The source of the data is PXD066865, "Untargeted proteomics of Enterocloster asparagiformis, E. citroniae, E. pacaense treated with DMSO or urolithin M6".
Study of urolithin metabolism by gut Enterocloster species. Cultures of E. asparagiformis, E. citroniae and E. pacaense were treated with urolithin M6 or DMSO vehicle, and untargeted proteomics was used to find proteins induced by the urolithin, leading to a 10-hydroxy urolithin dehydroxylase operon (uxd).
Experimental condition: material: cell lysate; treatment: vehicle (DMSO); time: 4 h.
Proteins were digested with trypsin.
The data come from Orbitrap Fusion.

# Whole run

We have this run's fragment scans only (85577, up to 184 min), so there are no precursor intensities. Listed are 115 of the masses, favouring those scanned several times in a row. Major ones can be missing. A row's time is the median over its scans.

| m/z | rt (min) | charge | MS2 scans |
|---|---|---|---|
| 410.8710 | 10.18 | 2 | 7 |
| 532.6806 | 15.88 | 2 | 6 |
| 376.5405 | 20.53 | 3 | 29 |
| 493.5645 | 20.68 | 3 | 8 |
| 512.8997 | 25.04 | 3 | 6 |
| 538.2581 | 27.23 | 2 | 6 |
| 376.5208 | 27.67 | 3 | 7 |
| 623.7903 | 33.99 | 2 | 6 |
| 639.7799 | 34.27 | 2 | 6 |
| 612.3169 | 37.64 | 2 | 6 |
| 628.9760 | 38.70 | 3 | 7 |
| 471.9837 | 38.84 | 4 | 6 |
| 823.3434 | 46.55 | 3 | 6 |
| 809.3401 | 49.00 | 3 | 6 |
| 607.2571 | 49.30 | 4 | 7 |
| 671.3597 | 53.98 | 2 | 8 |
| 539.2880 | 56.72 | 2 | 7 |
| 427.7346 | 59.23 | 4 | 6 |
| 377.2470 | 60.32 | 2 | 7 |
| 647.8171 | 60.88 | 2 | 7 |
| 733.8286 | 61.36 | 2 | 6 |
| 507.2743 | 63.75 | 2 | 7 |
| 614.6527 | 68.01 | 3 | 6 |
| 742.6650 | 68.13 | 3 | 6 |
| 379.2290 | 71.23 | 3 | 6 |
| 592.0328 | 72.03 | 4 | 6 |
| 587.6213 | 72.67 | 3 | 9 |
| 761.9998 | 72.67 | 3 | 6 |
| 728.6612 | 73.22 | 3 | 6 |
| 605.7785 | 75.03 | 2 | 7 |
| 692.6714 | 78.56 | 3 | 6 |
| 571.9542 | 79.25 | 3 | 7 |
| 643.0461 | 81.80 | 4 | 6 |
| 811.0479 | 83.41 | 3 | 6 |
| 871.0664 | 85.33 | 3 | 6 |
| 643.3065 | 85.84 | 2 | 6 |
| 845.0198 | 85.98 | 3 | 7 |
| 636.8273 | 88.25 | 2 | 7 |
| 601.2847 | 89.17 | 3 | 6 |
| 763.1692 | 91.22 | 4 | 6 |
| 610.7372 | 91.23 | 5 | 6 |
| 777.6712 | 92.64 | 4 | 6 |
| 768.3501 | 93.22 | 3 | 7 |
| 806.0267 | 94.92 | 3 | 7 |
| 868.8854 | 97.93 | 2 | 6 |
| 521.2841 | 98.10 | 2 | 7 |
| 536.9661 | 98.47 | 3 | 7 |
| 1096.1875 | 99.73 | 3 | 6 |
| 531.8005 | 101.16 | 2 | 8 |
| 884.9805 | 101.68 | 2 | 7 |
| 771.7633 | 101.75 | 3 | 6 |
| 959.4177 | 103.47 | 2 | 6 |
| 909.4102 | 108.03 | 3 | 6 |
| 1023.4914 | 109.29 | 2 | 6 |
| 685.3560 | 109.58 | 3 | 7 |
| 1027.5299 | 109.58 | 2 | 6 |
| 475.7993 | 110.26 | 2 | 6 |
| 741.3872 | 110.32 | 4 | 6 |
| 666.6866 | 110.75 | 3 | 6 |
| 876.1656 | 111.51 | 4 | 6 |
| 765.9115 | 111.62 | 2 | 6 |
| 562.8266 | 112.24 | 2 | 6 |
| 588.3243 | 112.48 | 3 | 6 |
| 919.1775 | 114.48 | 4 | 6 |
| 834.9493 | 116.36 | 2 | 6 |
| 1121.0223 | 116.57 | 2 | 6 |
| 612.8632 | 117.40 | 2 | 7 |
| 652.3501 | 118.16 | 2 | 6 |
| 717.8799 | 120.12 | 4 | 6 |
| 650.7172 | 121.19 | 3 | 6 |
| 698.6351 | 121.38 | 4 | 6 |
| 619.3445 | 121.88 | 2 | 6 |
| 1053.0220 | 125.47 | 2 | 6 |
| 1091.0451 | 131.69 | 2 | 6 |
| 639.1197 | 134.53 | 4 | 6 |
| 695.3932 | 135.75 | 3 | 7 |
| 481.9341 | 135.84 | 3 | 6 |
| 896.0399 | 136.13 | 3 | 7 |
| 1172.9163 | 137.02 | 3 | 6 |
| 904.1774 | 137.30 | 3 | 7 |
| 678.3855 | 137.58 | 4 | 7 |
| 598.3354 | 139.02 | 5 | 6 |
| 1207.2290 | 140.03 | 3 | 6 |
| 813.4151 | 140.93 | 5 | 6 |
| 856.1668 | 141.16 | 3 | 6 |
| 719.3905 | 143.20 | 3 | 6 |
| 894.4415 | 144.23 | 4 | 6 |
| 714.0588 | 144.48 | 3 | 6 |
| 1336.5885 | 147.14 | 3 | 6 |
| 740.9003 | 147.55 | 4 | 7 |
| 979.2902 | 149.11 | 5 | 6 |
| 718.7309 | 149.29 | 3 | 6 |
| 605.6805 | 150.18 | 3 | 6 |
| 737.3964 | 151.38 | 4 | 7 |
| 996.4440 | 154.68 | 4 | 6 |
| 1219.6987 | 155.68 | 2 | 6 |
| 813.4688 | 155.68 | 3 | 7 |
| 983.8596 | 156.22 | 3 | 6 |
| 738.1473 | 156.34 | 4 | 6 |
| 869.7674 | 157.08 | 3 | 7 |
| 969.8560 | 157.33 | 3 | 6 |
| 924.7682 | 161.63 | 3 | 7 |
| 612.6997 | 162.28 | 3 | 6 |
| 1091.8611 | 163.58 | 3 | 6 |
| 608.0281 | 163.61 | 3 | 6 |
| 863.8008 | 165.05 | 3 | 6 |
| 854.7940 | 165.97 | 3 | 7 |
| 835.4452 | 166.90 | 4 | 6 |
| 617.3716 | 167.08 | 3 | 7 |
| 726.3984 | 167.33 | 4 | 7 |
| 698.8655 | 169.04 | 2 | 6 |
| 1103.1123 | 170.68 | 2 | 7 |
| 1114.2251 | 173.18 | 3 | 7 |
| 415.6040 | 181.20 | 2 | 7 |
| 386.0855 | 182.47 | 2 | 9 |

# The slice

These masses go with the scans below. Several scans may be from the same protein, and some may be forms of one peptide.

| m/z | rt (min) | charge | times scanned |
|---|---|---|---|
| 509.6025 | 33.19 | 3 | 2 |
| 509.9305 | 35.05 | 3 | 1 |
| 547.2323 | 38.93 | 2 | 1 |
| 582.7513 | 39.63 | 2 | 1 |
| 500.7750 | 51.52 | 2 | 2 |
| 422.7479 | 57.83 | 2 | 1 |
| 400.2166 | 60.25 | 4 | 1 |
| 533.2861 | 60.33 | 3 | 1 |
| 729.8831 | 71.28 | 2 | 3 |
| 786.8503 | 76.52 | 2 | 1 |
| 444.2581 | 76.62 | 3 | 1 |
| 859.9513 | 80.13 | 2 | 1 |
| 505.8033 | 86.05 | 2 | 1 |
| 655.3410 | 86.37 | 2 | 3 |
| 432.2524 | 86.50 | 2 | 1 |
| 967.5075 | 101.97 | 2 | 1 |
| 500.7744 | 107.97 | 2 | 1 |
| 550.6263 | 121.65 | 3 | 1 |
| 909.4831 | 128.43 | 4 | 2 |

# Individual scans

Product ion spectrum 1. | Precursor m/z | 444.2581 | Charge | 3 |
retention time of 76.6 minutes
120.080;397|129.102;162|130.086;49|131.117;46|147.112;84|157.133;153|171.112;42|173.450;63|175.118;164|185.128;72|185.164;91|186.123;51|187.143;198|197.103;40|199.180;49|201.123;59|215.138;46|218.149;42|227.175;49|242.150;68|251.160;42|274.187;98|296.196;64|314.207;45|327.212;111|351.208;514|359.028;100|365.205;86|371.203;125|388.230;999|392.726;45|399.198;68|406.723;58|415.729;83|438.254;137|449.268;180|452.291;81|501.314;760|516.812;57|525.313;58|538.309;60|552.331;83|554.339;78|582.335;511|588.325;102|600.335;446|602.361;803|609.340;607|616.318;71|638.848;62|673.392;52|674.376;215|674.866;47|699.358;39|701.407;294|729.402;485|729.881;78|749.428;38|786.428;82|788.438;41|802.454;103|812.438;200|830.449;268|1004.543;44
Call: LGRPTGFTINVR
Match confidence: 99%
From: Formate--tetrahydrofolate ligase (fhs, A0ABV1DE07, Enterocloster hominis)
Fragment matches: 120.080 immonium F | 171.112 b2 | 175.118 y1 | 187.143 internal-TI-CO | 215.138 internal-TI | 251.160 y4++ | 274.187 y2 | 327.212 b3 | 365.205 b7++ | 371.203 y3-NH3 | 388.230 y3 | 406.723 b8-H2O++ | 415.729 b8++ | 438.254 precursor-H2O+++ | 501.314 y4 | 525.313 b5 | 554.339 a6 | 582.335 b6 | 600.335 y11-H2O++ | 602.361 y5 | 609.340 y11++ | 701.407 a7 | 729.402 b7 | 749.428 y6 | 788.438 y7-H2O | 802.454 a8 | 812.438 b8-H2O | 830.449 b8 | 1004.543 y9

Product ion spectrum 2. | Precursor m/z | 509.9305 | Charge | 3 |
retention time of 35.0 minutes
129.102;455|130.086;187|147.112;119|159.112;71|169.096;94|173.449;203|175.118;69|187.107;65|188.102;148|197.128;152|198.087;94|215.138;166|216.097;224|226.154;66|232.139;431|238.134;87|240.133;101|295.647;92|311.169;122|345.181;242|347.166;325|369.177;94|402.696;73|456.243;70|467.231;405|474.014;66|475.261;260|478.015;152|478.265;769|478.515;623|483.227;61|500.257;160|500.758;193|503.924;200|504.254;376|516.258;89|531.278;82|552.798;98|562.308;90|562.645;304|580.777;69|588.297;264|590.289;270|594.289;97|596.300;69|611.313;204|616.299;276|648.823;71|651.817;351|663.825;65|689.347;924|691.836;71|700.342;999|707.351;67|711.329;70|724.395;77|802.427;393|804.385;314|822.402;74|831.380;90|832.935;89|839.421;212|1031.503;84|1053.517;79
Call: KPAAENIDVDKN(deam)GR
Match confidence: 99%
From: Formate--tetrahydrofolate ligase (fhs, A0ABV1DE07, Enterocloster hominis)
Fragment matches: 169.096 internal-PA | 175.118 y1 | 226.154 b2 | 232.139 y2 | 238.134 y4++ | 240.133 b5-H2O++ | 295.647 y5++ | 345.181 y6++ | 347.166 y3 | 369.177 internal-PAAE | 402.696 y7++ | 467.231 y13+++ | 475.261 y4 | 503.924 precursor-H2O+++ | 504.254 precursor-NH3+++ | 516.258 y9++ | 580.777 y10++ | 590.289 y5 | 594.289 b6-NH3 | 596.300 internal-PAAENI | 611.313 b6 | 616.299 y11++ | 648.823 b12++ | 651.817 y12++ | 689.347 y6 | 691.836 y13-NH3++ | 700.342 y13++ | 724.395 b7 | 804.385 y7 | 822.402 b8-NH3 | 839.421 b8 | 1031.503 y9 | 1053.517 b10

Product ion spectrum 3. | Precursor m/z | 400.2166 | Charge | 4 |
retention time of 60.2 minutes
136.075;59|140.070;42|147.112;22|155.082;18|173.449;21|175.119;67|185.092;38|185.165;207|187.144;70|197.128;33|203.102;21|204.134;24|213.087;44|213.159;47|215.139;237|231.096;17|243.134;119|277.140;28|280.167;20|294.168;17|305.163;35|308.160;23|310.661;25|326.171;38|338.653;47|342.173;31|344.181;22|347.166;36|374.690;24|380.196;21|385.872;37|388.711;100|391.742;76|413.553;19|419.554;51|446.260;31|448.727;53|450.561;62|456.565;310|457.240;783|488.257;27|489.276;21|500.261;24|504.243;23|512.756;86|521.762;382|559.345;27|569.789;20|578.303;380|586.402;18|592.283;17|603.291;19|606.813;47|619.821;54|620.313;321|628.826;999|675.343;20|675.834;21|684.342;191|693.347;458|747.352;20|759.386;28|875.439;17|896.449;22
Call: VLETLEHRPSNFR
Match confidence: 99%
From: Formate--tetrahydrofolate ligase (fhs, A0ABV1DE07, Enterocloster hominis)
Fragment matches: 175.119 y1 | 185.092 internal-PS | 185.165 a2 | 187.144 internal-TL-CO | 197.128 internal-TL-H2O | 203.102 internal-ET-CO | 213.087 internal-ET-H2O | 213.159 b2 | 215.139 internal-TL | 231.096 internal-ET | 243.134 internal-LE | 294.168 internal-HR | 305.163 y7+++ | 310.661 y5++ | 326.171 internal-LET-H2O | 344.181 internal-LET | 380.196 y6-NH3++ | 385.872 y9+++ | 388.711 y6++ | 419.554 y10+++ | 448.727 y7-NH3++ | 457.240 y7++ | 500.261 y12+++ | 512.756 y8-H2O++ | 521.762 y8++ | 569.789 y9-NH3++ | 578.303 y9++ | 603.291 y5-NH3 | 619.821 y10-H2O++ | 620.313 y5 | 628.826 y10++ | 684.342 y11-H2O++ | 693.347 y11++ | 759.386 y6-NH3 | 896.449 y7-NH3

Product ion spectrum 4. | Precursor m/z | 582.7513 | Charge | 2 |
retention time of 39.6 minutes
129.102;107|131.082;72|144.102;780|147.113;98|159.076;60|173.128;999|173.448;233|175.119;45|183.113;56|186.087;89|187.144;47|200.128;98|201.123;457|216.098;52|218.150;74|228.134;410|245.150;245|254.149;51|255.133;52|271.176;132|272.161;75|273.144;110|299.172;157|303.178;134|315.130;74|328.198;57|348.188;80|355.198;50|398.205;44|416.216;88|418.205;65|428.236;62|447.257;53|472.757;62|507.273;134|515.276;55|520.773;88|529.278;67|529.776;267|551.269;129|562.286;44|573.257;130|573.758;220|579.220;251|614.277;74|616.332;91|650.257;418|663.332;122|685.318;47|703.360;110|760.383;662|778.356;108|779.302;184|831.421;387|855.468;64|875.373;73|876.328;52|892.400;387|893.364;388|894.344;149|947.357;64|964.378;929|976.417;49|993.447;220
Call: TVANEAC[+58.0055]DAGR
Match confidence: 90%
From: RQC P-site tRNA stabilizing factor (rqcP, A0A3E2V4R3, Enterocloster citroniae)
Fragment matches: 173.128 a2 | 175.119 y1 | 183.113 b2-H2O | 201.123 b2 | 254.149 b3-H2O | 272.161 b3 | 303.178 y3 | 315.130 internal-ANE | 418.205 y4 | 579.220 y5 | 650.257 y6 | 779.302 y7 | 947.357 y9-NH3 | 964.378 y9

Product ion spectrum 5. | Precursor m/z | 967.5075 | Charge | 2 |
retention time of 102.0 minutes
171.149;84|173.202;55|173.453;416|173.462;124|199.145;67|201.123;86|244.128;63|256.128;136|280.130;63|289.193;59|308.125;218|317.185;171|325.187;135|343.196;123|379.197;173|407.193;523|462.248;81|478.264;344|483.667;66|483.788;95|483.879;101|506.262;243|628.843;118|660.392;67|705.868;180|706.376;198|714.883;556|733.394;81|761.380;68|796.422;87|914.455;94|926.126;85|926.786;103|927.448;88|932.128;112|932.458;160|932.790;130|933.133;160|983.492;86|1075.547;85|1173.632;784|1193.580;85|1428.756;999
Call: VVSGYPGTPSTEVLETVAK
Match confidence: 90%
From: Indolepyruvate oxidoreductase subunit IorA (iorA, A0AA41FC78, Enterocloster citroniae)
Fragment matches: 171.149 a2 | 199.145 b2 | 201.123 y2-NH3 | 244.128 internal-VSG | 256.128 internal-PGT | 308.125 internal-SGY | 325.187 b4-H2O | 343.196 b4 | 407.193 internal-VSGY | 478.264 a5 | 506.262 b5 | 628.843 y12-H2O++ | 660.392 y6 | 705.868 y14-H2O++ | 706.376 y14-NH3++ | 714.883 y14++ | 761.380 b8 | 796.422 y15++ | 927.448 b10-H2O | 1173.632 y11 | 1428.756 y14

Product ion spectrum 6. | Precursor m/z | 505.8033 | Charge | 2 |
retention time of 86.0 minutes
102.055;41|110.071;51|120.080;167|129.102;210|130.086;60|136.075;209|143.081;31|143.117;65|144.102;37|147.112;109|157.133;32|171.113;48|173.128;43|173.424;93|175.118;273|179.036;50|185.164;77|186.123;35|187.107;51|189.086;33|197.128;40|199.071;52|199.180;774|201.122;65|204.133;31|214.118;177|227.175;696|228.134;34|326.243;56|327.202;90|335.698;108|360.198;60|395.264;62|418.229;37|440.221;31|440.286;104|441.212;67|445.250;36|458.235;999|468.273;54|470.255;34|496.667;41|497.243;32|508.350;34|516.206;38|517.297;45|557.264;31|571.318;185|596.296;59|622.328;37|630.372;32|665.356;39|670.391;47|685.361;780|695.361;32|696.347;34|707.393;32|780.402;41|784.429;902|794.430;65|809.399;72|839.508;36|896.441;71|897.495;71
Call: LLVNIPADR
Match confidence: 99%
From: Dihydrofolate reductase (folA, C0CXS5, [Clostridium] asparagiforme)
Fragment matches: 175.118 y1 | 186.123 internal-VN-CO | 199.180 a2 | 214.118 internal-VN | 227.175 b2 | 228.134 internal-NI | 326.243 b3 | 327.202 internal-LVN | 440.221 y4-H2O | 440.286 b4 | 441.212 y4-NH3 | 458.235 y4 | 571.318 y5 | 685.361 y6 | 784.429 y7

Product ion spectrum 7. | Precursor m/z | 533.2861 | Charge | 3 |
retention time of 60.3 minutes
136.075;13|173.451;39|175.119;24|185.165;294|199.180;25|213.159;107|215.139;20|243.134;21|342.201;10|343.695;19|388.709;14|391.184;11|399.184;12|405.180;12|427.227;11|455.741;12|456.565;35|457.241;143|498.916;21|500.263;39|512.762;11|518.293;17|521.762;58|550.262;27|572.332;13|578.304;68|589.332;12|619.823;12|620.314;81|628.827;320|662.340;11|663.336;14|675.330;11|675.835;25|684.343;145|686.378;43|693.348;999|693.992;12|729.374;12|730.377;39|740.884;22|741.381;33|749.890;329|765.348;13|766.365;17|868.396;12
Same neutral mass as scan 3, in a different charge state and at about the same time. The peaks in common include that scan's y5, y6++, y7++, y8++, y9++, y10++, y11++ and y12+++.
Call: VLETLEHRPSNFR
Match confidence: 99%
From: Formate--tetrahydrofolate ligase (fhs, A0ABV1DE07, Enterocloster hominis)
Fragment matches: 175.119 y1 | 185.165 a2 | 213.159 b2 | 215.139 internal-TL | 243.134 internal-LE | 342.201 b3 | 388.709 y6++ | 457.241 y7++ | 500.263 y12+++ | 512.762 y8-H2O++ | 521.762 y8++ | 578.304 y9++ | 619.823 y10-H2O++ | 620.314 y5 | 628.827 y10++ | 684.343 y11-H2O++ | 693.348 y11++ | 740.884 y12-H2O++ | 741.381 y12-NH3++ | 749.890 y12++

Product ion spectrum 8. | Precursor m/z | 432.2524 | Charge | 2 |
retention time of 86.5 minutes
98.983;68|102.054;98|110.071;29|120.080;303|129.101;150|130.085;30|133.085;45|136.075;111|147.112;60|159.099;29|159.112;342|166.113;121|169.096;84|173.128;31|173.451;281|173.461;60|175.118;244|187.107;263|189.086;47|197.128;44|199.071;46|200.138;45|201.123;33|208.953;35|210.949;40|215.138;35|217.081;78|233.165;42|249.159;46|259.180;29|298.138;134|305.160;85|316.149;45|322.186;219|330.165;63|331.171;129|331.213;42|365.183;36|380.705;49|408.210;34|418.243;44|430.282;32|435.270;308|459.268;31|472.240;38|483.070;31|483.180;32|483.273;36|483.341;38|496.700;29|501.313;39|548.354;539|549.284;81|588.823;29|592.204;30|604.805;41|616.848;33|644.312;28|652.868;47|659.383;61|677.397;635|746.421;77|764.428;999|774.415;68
Call: VSELLFR
Match confidence: 99%
From: Nucleoside-diphosphate-sugar epimerase (ABID13_002327, A0ABV2FXC8, Enterocloster citroniae)
Fragment matches: 102.054 immonium E | 120.080 immonium F | 159.112 a2 | 169.096 b2-H2O | 175.118 y1 | 187.107 b2 | 189.086 internal-SE-CO | 199.071 internal-SE-H2O | 217.081 internal-SE | 298.138 b3-H2O | 305.160 y2-NH3 | 316.149 b3 | 322.186 y2 | 330.165 internal-SEL | 418.243 y3-NH3 | 435.270 y3 | 548.354 y4 | 659.383 y5-H2O | 677.397 y5 | 746.421 y6-H2O | 764.428 y6

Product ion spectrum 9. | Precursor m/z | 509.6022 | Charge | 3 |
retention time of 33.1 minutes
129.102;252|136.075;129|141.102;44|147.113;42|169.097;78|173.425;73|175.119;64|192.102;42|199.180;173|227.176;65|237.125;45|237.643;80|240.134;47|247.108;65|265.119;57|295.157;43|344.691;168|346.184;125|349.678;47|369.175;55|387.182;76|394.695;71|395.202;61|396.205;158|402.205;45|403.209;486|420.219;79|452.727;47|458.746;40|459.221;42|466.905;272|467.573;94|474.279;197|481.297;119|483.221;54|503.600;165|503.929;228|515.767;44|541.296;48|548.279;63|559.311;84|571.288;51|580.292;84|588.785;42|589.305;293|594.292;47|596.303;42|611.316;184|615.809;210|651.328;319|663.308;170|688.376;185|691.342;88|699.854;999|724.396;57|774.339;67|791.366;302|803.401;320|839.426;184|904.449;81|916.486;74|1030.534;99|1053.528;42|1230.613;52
Relative to scan 2, this peptide measures about 0.98 Da lighter. Recurring here: that scan's b6, b7, b8, b10 and y1. Shifted by that mass, divided by the ion's charge: scan 2's y3 to 346.184, y4 to 474.279, y4++ to 237.643, y5 to 589.305, y5++ to 295.157.
Call: KPAAENIDVDKNGR
Match confidence: 99%
From: Formate--tetrahydrofolate ligase (fhs, A0ABV1DE07, Enterocloster hominis)
Fragment matches: 141.102 internal-PA-CO | 169.097 internal-PA | 175.119 y1 | 237.643 y4++ | 240.134 b5-H2O++ | 295.157 y5++ | 344.691 y6++ | 346.184 y3 | 369.175 internal-PAAE | 402.205 y7++ | 420.219 b8++ | 458.746 y8++ | 466.905 y13+++ | 474.279 y4 | 483.221 internal-PAAEN | 503.600 precursor-H2O+++ | 503.929 precursor-NH3+++ | 515.767 y9++ | 580.292 y10++ | 589.305 y5 | 594.292 b6-NH3 | 596.303 internal-PAAENI | 611.316 b6 | 615.809 y11++ | 651.328 y12++ | 688.376 y6 | 691.342 y13-NH3++ | 699.854 y13++ | 724.396 b7 | 803.401 y7 | 839.426 b8 | 916.486 y8 | 1030.534 y9 | 1053.528 b10 | 1230.613 y11
Probably co-isolated: ILQDQGSTR, charge 2, m/z 509.27; its peaks: 227.176 b2 | 548.279 y5 | 663.308 y6 | 791.366 y7 | 904.449 y8

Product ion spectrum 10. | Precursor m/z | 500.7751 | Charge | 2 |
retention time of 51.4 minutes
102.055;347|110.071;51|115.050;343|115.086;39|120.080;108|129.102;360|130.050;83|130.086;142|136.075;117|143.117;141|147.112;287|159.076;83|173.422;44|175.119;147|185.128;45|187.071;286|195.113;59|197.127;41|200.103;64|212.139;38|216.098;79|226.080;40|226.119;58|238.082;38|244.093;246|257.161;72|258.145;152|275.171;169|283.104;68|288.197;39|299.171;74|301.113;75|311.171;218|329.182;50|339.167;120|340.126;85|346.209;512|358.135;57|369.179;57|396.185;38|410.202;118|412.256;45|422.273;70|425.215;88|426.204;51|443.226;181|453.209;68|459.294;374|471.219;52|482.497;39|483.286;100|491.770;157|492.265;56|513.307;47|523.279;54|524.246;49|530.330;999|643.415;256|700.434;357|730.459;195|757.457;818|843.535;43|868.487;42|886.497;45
Call: GGEGGIALAQK
Match confidence: 99%
From: Formate--tetrahydrofolate ligase (fhs, A0ABV1DE07, Enterocloster hominis)
Fragment matches: 102.055 immonium E | 115.050 b2 | 129.102 y1-H2O | 130.086 y1-NH3 | 147.112 y1 | 159.076 internal-GE-CO | 185.128 internal-IA | 187.071 internal-GE | 200.103 internal-AQ | 216.098 a3 | 226.080 b3-H2O | 244.093 b3 | 257.161 y2-H2O | 258.145 y2-NH3 | 275.171 y2 | 283.104 b4-H2O | 299.171 internal-GGIA | 301.113 b4 | 329.182 y3-NH3 | 340.126 b5-H2O | 346.209 y3 | 358.135 b5 | 443.226 a6 | 453.209 b6-H2O | 459.294 y4 | 471.219 b6 | 491.770 precursor-H2O++ | 492.265 precursor-NH3++ | 513.307 y5-NH3 | 524.246 b7-H2O | 530.330 y5 | 643.415 y6 | 700.434 y7 | 757.457 y8 | 868.487 y9-H2O | 886.497 y9

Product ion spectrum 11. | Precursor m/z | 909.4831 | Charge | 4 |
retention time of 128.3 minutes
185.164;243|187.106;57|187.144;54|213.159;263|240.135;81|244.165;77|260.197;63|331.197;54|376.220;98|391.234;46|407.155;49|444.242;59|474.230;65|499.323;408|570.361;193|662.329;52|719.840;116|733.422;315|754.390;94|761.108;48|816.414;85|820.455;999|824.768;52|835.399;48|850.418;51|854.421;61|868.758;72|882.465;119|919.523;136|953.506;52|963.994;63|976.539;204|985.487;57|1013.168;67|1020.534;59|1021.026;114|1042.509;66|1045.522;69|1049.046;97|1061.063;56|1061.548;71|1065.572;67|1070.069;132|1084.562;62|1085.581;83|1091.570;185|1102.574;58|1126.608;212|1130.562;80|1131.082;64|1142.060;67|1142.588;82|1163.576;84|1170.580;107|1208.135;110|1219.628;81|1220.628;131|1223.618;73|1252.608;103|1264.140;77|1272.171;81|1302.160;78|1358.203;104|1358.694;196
Call: VLYPDDISLKDKIHTVATEIYGADGVSYAPAALK as its M+1 isotope
Match confidence: 90%
From: Formate--tetrahydrofolate ligase (fhs, A0ABV1DE07, Enterocloster hominis)
Fragment matches: 185.164 a2 | 187.106 internal-VS | 213.159 b2 | 240.135 internal-APA | 260.197 y2 | 376.220 b3 | 407.155 internal-YGAD | 444.242 internal-SLKD | 499.323 y5 | 570.361 y6 | 733.422 y7 | 816.414 b7 | 820.455 y8 | 824.768 b22+++ | 919.523 y9 | 976.539 y10 | 1061.063 b19-H2O++ | 1061.548 b19-NH3++ | 1070.069 b19++ | 1091.570 y11 | 1126.608 b20++ | 1208.135 b21++ | 1219.628 y13 | 1220.628 y13 M+1 | 1272.171 b23++ | 1358.203 b25++ | 1358.694 b25++ M+1

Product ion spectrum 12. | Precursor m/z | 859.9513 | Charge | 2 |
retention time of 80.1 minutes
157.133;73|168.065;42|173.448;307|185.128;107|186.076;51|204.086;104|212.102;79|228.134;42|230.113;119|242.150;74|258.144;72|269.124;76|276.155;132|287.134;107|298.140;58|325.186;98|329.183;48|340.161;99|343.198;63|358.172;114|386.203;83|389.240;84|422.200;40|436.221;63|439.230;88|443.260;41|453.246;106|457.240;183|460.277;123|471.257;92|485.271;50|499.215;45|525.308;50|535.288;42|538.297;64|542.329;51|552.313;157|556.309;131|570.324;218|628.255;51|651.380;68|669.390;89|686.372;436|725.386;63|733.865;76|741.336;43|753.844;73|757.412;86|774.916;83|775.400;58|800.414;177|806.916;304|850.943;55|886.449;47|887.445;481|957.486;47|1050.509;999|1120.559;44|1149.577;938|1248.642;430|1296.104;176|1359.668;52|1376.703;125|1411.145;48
Call: IAGTQVVYSNPEAIEK
Match confidence: 99%
From: Nucleoside-diphosphate-sugar epimerase (ABID13_002327, A0ABV2FXC8, Enterocloster citroniae)
Fragment matches: 157.133 a2 | 185.128 b2 | 212.102 internal-NP | 228.134 internal-QV | 230.113 internal-TQ | 242.150 b3 | 258.144 y2-H2O | 269.124 internal-GTQ-H2O | 276.155 y2 | 287.134 internal-GTQ | 298.140 internal-PEA | 325.186 b4-H2O | 329.183 internal-TQV | 343.198 b4 | 358.172 internal-AGTQ | 386.203 internal-GTQV | 389.240 y3 | 443.260 a5 | 453.246 b5-H2O | 460.277 y4 | 471.257 b5 | 542.329 a6 | 552.313 b6-H2O | 570.324 b6 | 651.380 b7-H2O | 669.390 b7 | 686.372 y6 | 800.414 y7 | 850.943 precursor-H2O++ | 887.445 y8 | 1050.509 y9 | 1149.577 y10 | 1248.642 y11 | 1359.668 y12-NH3 | 1376.703 y12

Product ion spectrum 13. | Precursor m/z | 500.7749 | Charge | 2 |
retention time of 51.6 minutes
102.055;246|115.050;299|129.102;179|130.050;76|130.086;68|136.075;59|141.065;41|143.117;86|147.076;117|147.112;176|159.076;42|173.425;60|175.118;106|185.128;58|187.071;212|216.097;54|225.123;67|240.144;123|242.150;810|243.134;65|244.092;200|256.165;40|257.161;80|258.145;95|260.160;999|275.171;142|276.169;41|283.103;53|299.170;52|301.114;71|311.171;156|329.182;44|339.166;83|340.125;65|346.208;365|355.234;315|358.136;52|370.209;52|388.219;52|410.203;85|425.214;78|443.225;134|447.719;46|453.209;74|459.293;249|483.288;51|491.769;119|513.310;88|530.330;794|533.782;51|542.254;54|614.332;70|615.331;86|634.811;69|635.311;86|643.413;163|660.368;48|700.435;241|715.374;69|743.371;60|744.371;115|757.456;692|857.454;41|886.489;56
Same precursor as scan 10 and at about the same time. The peaks in common include scan 10's y1, y2, y3, y4, y5, y6, y7 and y8.
Call: GGEGGIALAQK
Match confidence: 99%
From: Formate--tetrahydrofolate ligase (fhs, A0ABV1DE07, Enterocloster hominis)
Fragment matches: 102.055 immonium E | 115.050 b2 | 129.102 y1-H2O | 130.086 y1-NH3 | 147.112 y1 | 159.076 internal-GE-CO | 185.128 internal-IA | 187.071 internal-GE | 216.097 a3 | 242.150 internal-GIA | 244.092 b3 | 256.165 internal-ALA | 257.161 y2-H2O | 258.145 y2-NH3 | 275.171 y2 | 283.103 b4-H2O | 299.170 internal-GGIA | 301.114 b4 | 329.182 y3-NH3 | 340.125 b5-H2O | 346.208 y3 | 355.234 internal-GIAL | 358.136 b5 | 453.209 b6-H2O | 459.293 y4 | 491.769 precursor-H2O++ | 530.330 y5 | 542.254 b7 | 643.413 y6 | 700.435 y7 | 757.456 y8

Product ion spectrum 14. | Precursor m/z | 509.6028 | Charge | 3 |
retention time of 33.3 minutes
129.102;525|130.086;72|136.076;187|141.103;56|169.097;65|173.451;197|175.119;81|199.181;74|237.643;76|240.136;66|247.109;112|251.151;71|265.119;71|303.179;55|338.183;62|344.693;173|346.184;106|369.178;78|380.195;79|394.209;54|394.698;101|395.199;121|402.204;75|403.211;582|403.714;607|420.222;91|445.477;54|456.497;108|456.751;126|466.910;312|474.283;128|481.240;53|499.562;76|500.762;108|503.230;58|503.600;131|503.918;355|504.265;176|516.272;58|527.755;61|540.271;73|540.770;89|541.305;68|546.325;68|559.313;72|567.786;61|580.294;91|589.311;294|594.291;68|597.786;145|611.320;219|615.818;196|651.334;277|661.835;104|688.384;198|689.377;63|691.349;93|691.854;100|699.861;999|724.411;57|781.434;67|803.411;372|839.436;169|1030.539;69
The same precursor as scan 9 and at about the same time. Recurring here: that scan's y7, y7++, y9, y10++, y11++, y12++, y13++ and y13+++.
Call: KPAAENIDVDKNGR
Match confidence: 99%
From: Formate--tetrahydrofolate ligase (fhs, A0ABV1DE07, Enterocloster hominis)
Fragment matches: 141.103 internal-PA-CO | 169.097 internal-PA | 175.119 y1 | 237.643 y4++ | 240.136 b5-H2O++ | 344.693 y6++ | 346.184 y3 | 369.178 internal-PAAE | 402.204 y7++ | 420.222 b8++ | 466.910 y13+++ | 474.283 y4 | 503.600 precursor-H2O+++ | 580.294 y10++ | 589.311 y5 | 594.291 b6-NH3 | 611.320 b6 | 615.818 y11++ | 651.334 y12++ | 688.384 y6 | 691.349 y13-NH3++ | 691.854 y13-NH3++ M+1 | 699.861 y13++ | 724.411 b7 | 803.411 y7 | 839.436 b8 | 1030.539 y9

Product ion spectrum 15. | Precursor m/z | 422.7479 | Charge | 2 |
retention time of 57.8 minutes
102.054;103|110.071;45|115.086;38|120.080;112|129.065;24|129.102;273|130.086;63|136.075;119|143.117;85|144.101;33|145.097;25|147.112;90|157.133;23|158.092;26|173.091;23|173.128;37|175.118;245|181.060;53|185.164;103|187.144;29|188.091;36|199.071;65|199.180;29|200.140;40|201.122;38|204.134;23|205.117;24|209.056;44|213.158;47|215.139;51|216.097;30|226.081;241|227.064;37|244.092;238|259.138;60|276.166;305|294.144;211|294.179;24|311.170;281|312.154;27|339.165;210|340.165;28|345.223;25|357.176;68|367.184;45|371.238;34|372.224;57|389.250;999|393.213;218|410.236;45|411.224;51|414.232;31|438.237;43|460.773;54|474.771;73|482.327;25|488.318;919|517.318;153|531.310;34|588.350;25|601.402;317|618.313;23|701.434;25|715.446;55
Call: ENIVLTR
Match confidence: 99%
From: Dihydrofolate reductase (folA, C0CXS5, [Clostridium] asparagiforme)
Fragment matches: 102.054 a1 | 158.092 y1-NH3 | 175.118 y1 | 185.164 internal-IV-CO | 187.144 internal-LT-CO | 213.158 internal-IV | 215.139 internal-LT | 216.097 a2 | 226.081 b2-H2O | 227.064 b2-NH3 | 244.092 b2 | 259.138 y2-NH3 | 276.166 y2 | 339.165 b3-H2O | 357.176 b3 | 371.238 y3-H2O | 372.224 y3-NH3 | 389.250 y3 | 414.232 precursor-NH3++ | 438.237 b4-H2O | 488.318 y4 | 601.402 y5 | 715.446 y6

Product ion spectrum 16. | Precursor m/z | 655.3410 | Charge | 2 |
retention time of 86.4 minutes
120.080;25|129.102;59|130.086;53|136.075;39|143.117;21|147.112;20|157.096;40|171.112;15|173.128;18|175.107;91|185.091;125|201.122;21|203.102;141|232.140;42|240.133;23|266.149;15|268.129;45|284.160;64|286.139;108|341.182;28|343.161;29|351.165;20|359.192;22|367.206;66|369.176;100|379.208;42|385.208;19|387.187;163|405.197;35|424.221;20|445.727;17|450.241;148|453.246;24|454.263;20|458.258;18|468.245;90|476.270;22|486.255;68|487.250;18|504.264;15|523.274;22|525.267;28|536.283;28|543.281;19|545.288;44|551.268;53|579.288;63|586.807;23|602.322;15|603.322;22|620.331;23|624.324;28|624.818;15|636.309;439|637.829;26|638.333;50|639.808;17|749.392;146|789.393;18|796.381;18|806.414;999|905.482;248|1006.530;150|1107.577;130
Call: TTTTVGLGEAFGR
Match confidence: 99%
From: Formate--tetrahydrofolate ligase (fhs, A0ABV1DE07, Enterocloster hominis)
Fragment matches: 120.080 immonium F | 129.102 internal-VG-CO | 143.117 internal-GL-CO | 157.096 internal-VG | 171.112 internal-GL | 173.128 internal-TV-CO | 175.107 a2 | 185.091 b2-H2O | 201.122 internal-TV | 203.102 b2 | 232.140 y2 | 286.139 b3-H2O | 359.192 internal-TTVG | 379.208 y3 | 387.187 b4-H2O | 405.197 b4 | 450.241 y4 | 453.246 y9++ | 476.270 a5 | 486.255 b5-H2O | 504.264 b5 | 543.281 b6-H2O | 545.288 y11-H2O++ | 579.288 y5 | 636.309 y6 | 749.392 y7 | 789.393 y8-NH3 | 806.414 y8 | 905.482 y9 | 1006.530 y10 | 1107.577 y11

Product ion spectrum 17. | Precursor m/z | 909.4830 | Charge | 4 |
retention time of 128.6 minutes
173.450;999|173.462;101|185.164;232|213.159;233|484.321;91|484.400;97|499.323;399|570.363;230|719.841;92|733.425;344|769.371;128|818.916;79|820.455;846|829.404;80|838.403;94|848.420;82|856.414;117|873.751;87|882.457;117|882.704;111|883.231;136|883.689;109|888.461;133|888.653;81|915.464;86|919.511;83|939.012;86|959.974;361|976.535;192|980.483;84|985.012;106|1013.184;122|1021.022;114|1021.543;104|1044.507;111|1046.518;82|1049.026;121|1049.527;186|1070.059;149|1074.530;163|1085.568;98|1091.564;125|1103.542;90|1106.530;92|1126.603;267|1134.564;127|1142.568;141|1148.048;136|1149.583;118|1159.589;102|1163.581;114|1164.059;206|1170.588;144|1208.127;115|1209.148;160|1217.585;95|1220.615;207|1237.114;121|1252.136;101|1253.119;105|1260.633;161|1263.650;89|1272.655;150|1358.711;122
Call: VLYPDDISLKDKIHTVATEIYGADGVSYAPAALK as its M+1 isotope
Match confidence: 90%
From: Formate--tetrahydrofolate ligase (fhs, A0ABV1DE07, Enterocloster hominis)
Fragment matches: 185.164 a2 | 213.159 b2 | 499.323 y5 | 570.363 y6 | 733.425 y7 | 820.455 y8 | 919.511 y9 | 976.535 y10 | 1070.059 b19++ | 1074.530 y11-NH3 | 1091.564 y11 | 1126.603 b20++ | 1208.127 b21++ | 1237.114 y24-NH3++ | 1263.650 b23-NH3++

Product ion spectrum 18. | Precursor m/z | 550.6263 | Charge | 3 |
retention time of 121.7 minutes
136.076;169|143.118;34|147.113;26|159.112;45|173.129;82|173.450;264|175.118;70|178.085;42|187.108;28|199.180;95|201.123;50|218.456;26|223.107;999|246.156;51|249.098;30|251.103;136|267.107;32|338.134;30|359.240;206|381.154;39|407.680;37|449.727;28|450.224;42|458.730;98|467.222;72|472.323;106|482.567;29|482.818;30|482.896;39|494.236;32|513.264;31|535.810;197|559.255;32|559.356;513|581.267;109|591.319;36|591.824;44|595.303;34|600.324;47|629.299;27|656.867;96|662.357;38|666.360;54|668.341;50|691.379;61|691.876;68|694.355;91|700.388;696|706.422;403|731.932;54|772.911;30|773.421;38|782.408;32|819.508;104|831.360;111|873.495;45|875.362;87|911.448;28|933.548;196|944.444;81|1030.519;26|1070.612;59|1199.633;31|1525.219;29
Call: SYSLEHNIFSIIAR
Match confidence: 99%
From: Nucleoside-diphosphate-sugar epimerase (ABID13_002327, A0ABV2FXC8, Enterocloster citroniae)
Fragment matches: 136.076 immonium Y | 173.129 internal-SL-CO | 175.118 y1 | 201.123 internal-SL | 223.107 a2 | 246.156 y2 | 249.098 internal-EH-H2O | 251.103 b2 | 267.107 internal-EH | 338.134 b3 | 359.240 y3 | 381.154 internal-EHN | 467.222 internal-SLEH | 472.323 y4 | 494.236 internal-LEHN | 535.810 y9++ | 559.356 y5 | 581.267 b10-NH3++ | 591.319 y10-H2O++ | 591.824 y10-NH3++ | 600.324 y10++ | 656.867 y11++ | 691.379 y12-H2O++ | 691.876 y12-NH3++ | 694.355 b12-NH3++ | 700.388 y12++ | 706.422 y6 | 772.911 y13-H2O++ | 819.508 y7 | 831.360 b7 | 933.548 y8 | 944.444 b8 | 1070.612 y9

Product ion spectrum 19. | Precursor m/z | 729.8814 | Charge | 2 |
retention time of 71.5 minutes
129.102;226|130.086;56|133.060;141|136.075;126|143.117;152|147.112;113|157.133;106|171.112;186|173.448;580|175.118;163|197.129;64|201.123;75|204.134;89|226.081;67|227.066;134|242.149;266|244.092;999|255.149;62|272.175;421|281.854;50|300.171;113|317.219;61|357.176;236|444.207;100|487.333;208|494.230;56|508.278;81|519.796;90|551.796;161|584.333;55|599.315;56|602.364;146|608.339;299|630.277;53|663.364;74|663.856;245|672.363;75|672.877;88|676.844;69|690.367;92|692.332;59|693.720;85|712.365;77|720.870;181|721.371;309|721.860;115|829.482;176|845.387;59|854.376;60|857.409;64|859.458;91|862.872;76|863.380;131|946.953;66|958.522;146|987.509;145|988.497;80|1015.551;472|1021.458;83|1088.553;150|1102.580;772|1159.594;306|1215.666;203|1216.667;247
Call: DQLSGENLDALKR
Match confidence: 99%
From: Formate--tetrahydrofolate ligase (fhs, A0ABV1DE07, Enterocloster hominis)
Fragment matches: 175.118 y1 | 201.123 internal-LS | 226.081 b2-H2O | 227.066 b2-NH3 | 242.149 internal-QL | 244.092 b2 | 357.176 b3 | 444.207 b4 | 487.333 y4 | 508.278 y9++ | 551.796 y10++ | 602.364 y5 | 608.339 y11++ | 630.277 b6 | 663.364 y12-H2O++ | 663.856 y12-NH3++ | 672.363 y12++ | 720.870 precursor-H2O++ | 721.371 precursor-NH3++ | 829.482 y7 | 857.409 b8 | 958.522 y8 | 1015.551 y9 | 1102.580 y10 | 1215.666 y11 | 1216.667 y11 M+1

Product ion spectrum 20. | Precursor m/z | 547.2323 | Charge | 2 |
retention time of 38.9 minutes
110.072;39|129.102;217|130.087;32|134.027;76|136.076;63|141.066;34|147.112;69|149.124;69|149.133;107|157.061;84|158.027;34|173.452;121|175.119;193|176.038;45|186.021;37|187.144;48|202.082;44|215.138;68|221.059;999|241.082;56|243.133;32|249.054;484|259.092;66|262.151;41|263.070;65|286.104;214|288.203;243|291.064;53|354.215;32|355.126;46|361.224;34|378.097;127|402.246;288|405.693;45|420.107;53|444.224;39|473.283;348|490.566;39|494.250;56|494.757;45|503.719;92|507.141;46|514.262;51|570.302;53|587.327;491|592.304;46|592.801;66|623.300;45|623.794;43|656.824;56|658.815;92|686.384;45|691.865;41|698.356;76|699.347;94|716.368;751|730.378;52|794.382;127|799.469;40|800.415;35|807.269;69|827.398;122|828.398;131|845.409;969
Call: SC[+58.0055]EENANLR
Match confidence: 90%
From: Hemerythrin HHE cation binding domain protein (CLOSTASPAR_03859, C0D3L8, [Clostridium] asparagiforme)
Fragment matches: 175.119 y1 | 221.059 a2 | 241.082 internal-EE-H2O | 249.054 b2 | 259.092 internal-EE | 263.070 internal-C[+58.0055]E-CO | 288.203 y2 | 291.064 internal-C[+58.0055]E | 378.097 b3 | 402.246 y3 | 420.107 internal-C[+58.0055]EE | 473.283 y4 | 503.719 y8++ | 507.141 b4 | 570.302 y5-NH3 | 587.327 y5 | 698.356 y6-H2O | 699.347 y6-NH3 | 716.368 y6 | 827.398 y7-H2O | 845.409 y7

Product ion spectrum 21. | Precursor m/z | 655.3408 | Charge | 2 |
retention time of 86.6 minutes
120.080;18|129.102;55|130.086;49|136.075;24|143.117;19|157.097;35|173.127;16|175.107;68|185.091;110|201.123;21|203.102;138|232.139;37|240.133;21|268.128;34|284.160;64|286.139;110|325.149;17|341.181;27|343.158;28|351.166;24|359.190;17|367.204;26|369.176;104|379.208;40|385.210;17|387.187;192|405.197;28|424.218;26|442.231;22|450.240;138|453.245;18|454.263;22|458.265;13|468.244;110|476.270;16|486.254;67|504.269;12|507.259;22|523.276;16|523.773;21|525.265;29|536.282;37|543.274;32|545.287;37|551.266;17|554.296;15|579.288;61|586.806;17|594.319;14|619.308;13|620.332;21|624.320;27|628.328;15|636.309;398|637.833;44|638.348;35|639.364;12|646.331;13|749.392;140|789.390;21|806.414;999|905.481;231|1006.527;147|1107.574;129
The same precursor as scan 16 and at about the same time. Shared peaks include scan 16's y5, y6, y7, y8, y9, y9++, y10 and y11.
Call: TTTTVGLGEAFGR
Match confidence: 99%
From: Formate--tetrahydrofolate ligase (fhs, A0ABV1DE07, Enterocloster hominis)
Fragment matches: 120.080 immonium F | 129.102 internal-VG-CO | 157.097 internal-VG | 173.127 internal-TV-CO | 175.107 a2 | 185.091 b2-H2O | 201.123 internal-TV | 203.102 b2 | 232.139 y2 | 286.139 b3-H2O | 359.190 internal-TTVG | 379.208 y3 | 387.187 b4-H2O | 405.197 b4 | 450.240 y4 | 453.245 y9++ | 476.270 a5 | 486.254 b5-H2O | 504.269 b5 | 543.274 b6-H2O | 545.287 y11-H2O++ | 554.296 y11++ | 579.288 y5 | 636.309 y6 | 646.331 precursor-H2O++ | 749.392 y7 | 789.390 y8-NH3 | 806.414 y8 | 905.481 y9 | 1006.527 y10 | 1107.574 y11

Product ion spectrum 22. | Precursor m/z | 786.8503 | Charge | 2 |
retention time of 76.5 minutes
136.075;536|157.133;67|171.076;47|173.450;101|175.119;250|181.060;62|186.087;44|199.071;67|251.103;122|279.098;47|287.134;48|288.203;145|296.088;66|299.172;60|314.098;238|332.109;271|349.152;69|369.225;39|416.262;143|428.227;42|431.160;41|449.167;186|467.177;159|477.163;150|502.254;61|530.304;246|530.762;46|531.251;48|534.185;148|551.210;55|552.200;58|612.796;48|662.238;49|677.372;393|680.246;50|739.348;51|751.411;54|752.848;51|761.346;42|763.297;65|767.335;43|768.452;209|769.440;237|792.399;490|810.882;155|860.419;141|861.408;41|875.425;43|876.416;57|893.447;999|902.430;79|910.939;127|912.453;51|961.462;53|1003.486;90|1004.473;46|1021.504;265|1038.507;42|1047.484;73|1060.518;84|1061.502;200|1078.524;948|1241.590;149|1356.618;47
Call: ESDYGQTDFNQIR
Match confidence: 99%
From: Nucleoside-diphosphate-sugar epimerase (ABID13_002327, A0ABV2FXC8, Enterocloster citroniae)
Fragment matches: 136.075 immonium Y | 175.119 y1 | 186.087 internal-GQ | 199.071 b2-H2O | 251.103 internal-DY-CO | 279.098 internal-DY | 287.134 internal-GQT | 288.203 y2 | 314.098 b3-H2O | 332.109 b3 | 349.152 internal-YGQ | 416.262 y3 | 477.163 b4-H2O | 502.254 y8-H2O++ | 530.304 y4 | 530.762 y9-H2O++ | 531.251 y9-NH3++ | 534.185 b5-H2O | 662.238 b6-H2O | 677.372 y5 | 680.246 b6 | 792.399 y6 | 876.416 y7-NH3 | 893.447 y7 | 1003.486 y8-H2O | 1004.473 y8-NH3 | 1021.504 y8 | 1060.518 y9-H2O | 1061.502 y9-NH3 | 1078.524 y9 | 1241.590 y10 | 1356.618 y11

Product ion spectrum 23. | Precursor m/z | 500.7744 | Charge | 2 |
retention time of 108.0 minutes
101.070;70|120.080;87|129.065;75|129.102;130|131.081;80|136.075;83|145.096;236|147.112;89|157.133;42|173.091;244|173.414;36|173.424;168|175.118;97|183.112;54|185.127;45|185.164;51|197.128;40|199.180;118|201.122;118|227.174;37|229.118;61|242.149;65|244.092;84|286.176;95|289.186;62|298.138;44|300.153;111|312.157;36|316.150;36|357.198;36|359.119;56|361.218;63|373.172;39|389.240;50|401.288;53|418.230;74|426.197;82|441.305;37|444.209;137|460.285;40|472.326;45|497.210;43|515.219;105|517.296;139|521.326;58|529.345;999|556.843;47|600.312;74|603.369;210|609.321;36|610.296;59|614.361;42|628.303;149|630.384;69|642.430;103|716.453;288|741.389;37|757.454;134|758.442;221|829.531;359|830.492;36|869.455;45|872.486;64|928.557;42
Call: QNQLLQEK
Match confidence: 80%
Other contenders: something unlisted, probability 20%
From: histidine kinase (CLOSTASPAR_06681, C0DBM5, [Clostridium] asparagiforme), if the peptide is right
Fragment matches: 101.070 a1 | 129.102 y1-H2O | 147.112 y1 | 517.296 y4 | 630.384 y5 | 758.442 y6 | 872.486 y7
Probably co-isolated: TALITLLEK, charge 2, m/z 501.32; its peaks: 173.091 b2 | 286.176 b3 | 389.240 y3 | 603.369 y5 | 716.453 y6

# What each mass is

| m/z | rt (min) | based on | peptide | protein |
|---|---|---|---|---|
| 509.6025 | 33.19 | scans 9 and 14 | KPAAENIDVDKNGR | fhs |
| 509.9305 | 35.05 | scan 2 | KPAAENIDVDKN(deam)GR | fhs |
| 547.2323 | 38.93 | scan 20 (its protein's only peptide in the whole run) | SC[+58.0055]EENANLR | Hemerythrin HHE cation binding domain protein (C0D3L8) (rests on one peptide) |
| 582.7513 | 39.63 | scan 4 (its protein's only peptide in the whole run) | TVANEAC[+58.0055]DAGR | rqcP (rests on one peptide) |
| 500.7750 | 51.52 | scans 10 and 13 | GGEGGIALAQK | fhs |
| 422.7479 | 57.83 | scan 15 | ENIVLTR | folA |
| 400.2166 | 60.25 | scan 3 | VLETLEHRPSNFR | fhs |
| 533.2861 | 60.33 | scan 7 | VLETLEHRPSNFR | fhs |
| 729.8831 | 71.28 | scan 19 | DQLSGENLDALKR | fhs |
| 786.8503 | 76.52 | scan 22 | ESDYGQTDFNQIR | Nucleoside-diphosphate-sugar epimerase (A0ABV2FXC8) |
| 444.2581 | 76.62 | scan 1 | LGRPTGFTINVR | fhs |
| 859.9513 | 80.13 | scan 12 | IAGTQVVYSNPEAIEK | Nucleoside-diphosphate-sugar epimerase (A0ABV2FXC8) |
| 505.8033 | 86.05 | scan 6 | LLVNIPADR | folA |
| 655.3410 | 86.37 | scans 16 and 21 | TTTTVGLGEAFGR | fhs |
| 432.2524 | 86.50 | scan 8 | VSELLFR | Nucleoside-diphosphate-sugar epimerase (A0ABV2FXC8) |
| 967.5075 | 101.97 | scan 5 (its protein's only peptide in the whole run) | VVSGYPGTPSTEVLETVAK | iorA (rests on one peptide) |
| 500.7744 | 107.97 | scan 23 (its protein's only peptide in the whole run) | QNQLLQEK (uncertain) | histidine kinase (C0DBM5), if the peptide is right (rests on one peptide) |
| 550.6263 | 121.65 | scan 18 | SYSLEHNIFSIIAR | Nucleoside-diphosphate-sugar epimerase (A0ABV2FXC8) |
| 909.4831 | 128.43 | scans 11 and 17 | VLYPDDISLKDKIHTVATEIYGADGVSYAPAALK as its M+1 isotope | fhs |

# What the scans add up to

- Scans 1, 2, 3, 7, 9, 10, 11, 13, 14, 16, 17, 19 and 21: 7 peptides of Formate--tetrahydrofolate ligase (fhs, A0ABV1DE07, Enterocloster hominis). These scans cover residues 72-84, 343-355, 412-469, 500-511 and 538-551 of its 556 residues.
- Scans 6 and 15: 2 peptides of Dihydrofolate reductase (folA, C0CXS5, [Clostridium] asparagiforme). These scans cover residues 19-27 and 59-65 of its 163 residues.
- Scans 8, 12, 18 and 22: 4 peptides of Nucleoside-diphosphate-sugar epimerase (ABID13_002327, A0ABV2FXC8, Enterocloster citroniae). These scans cover residues 164-176, 185-205 and 291-306 of its 351 residues.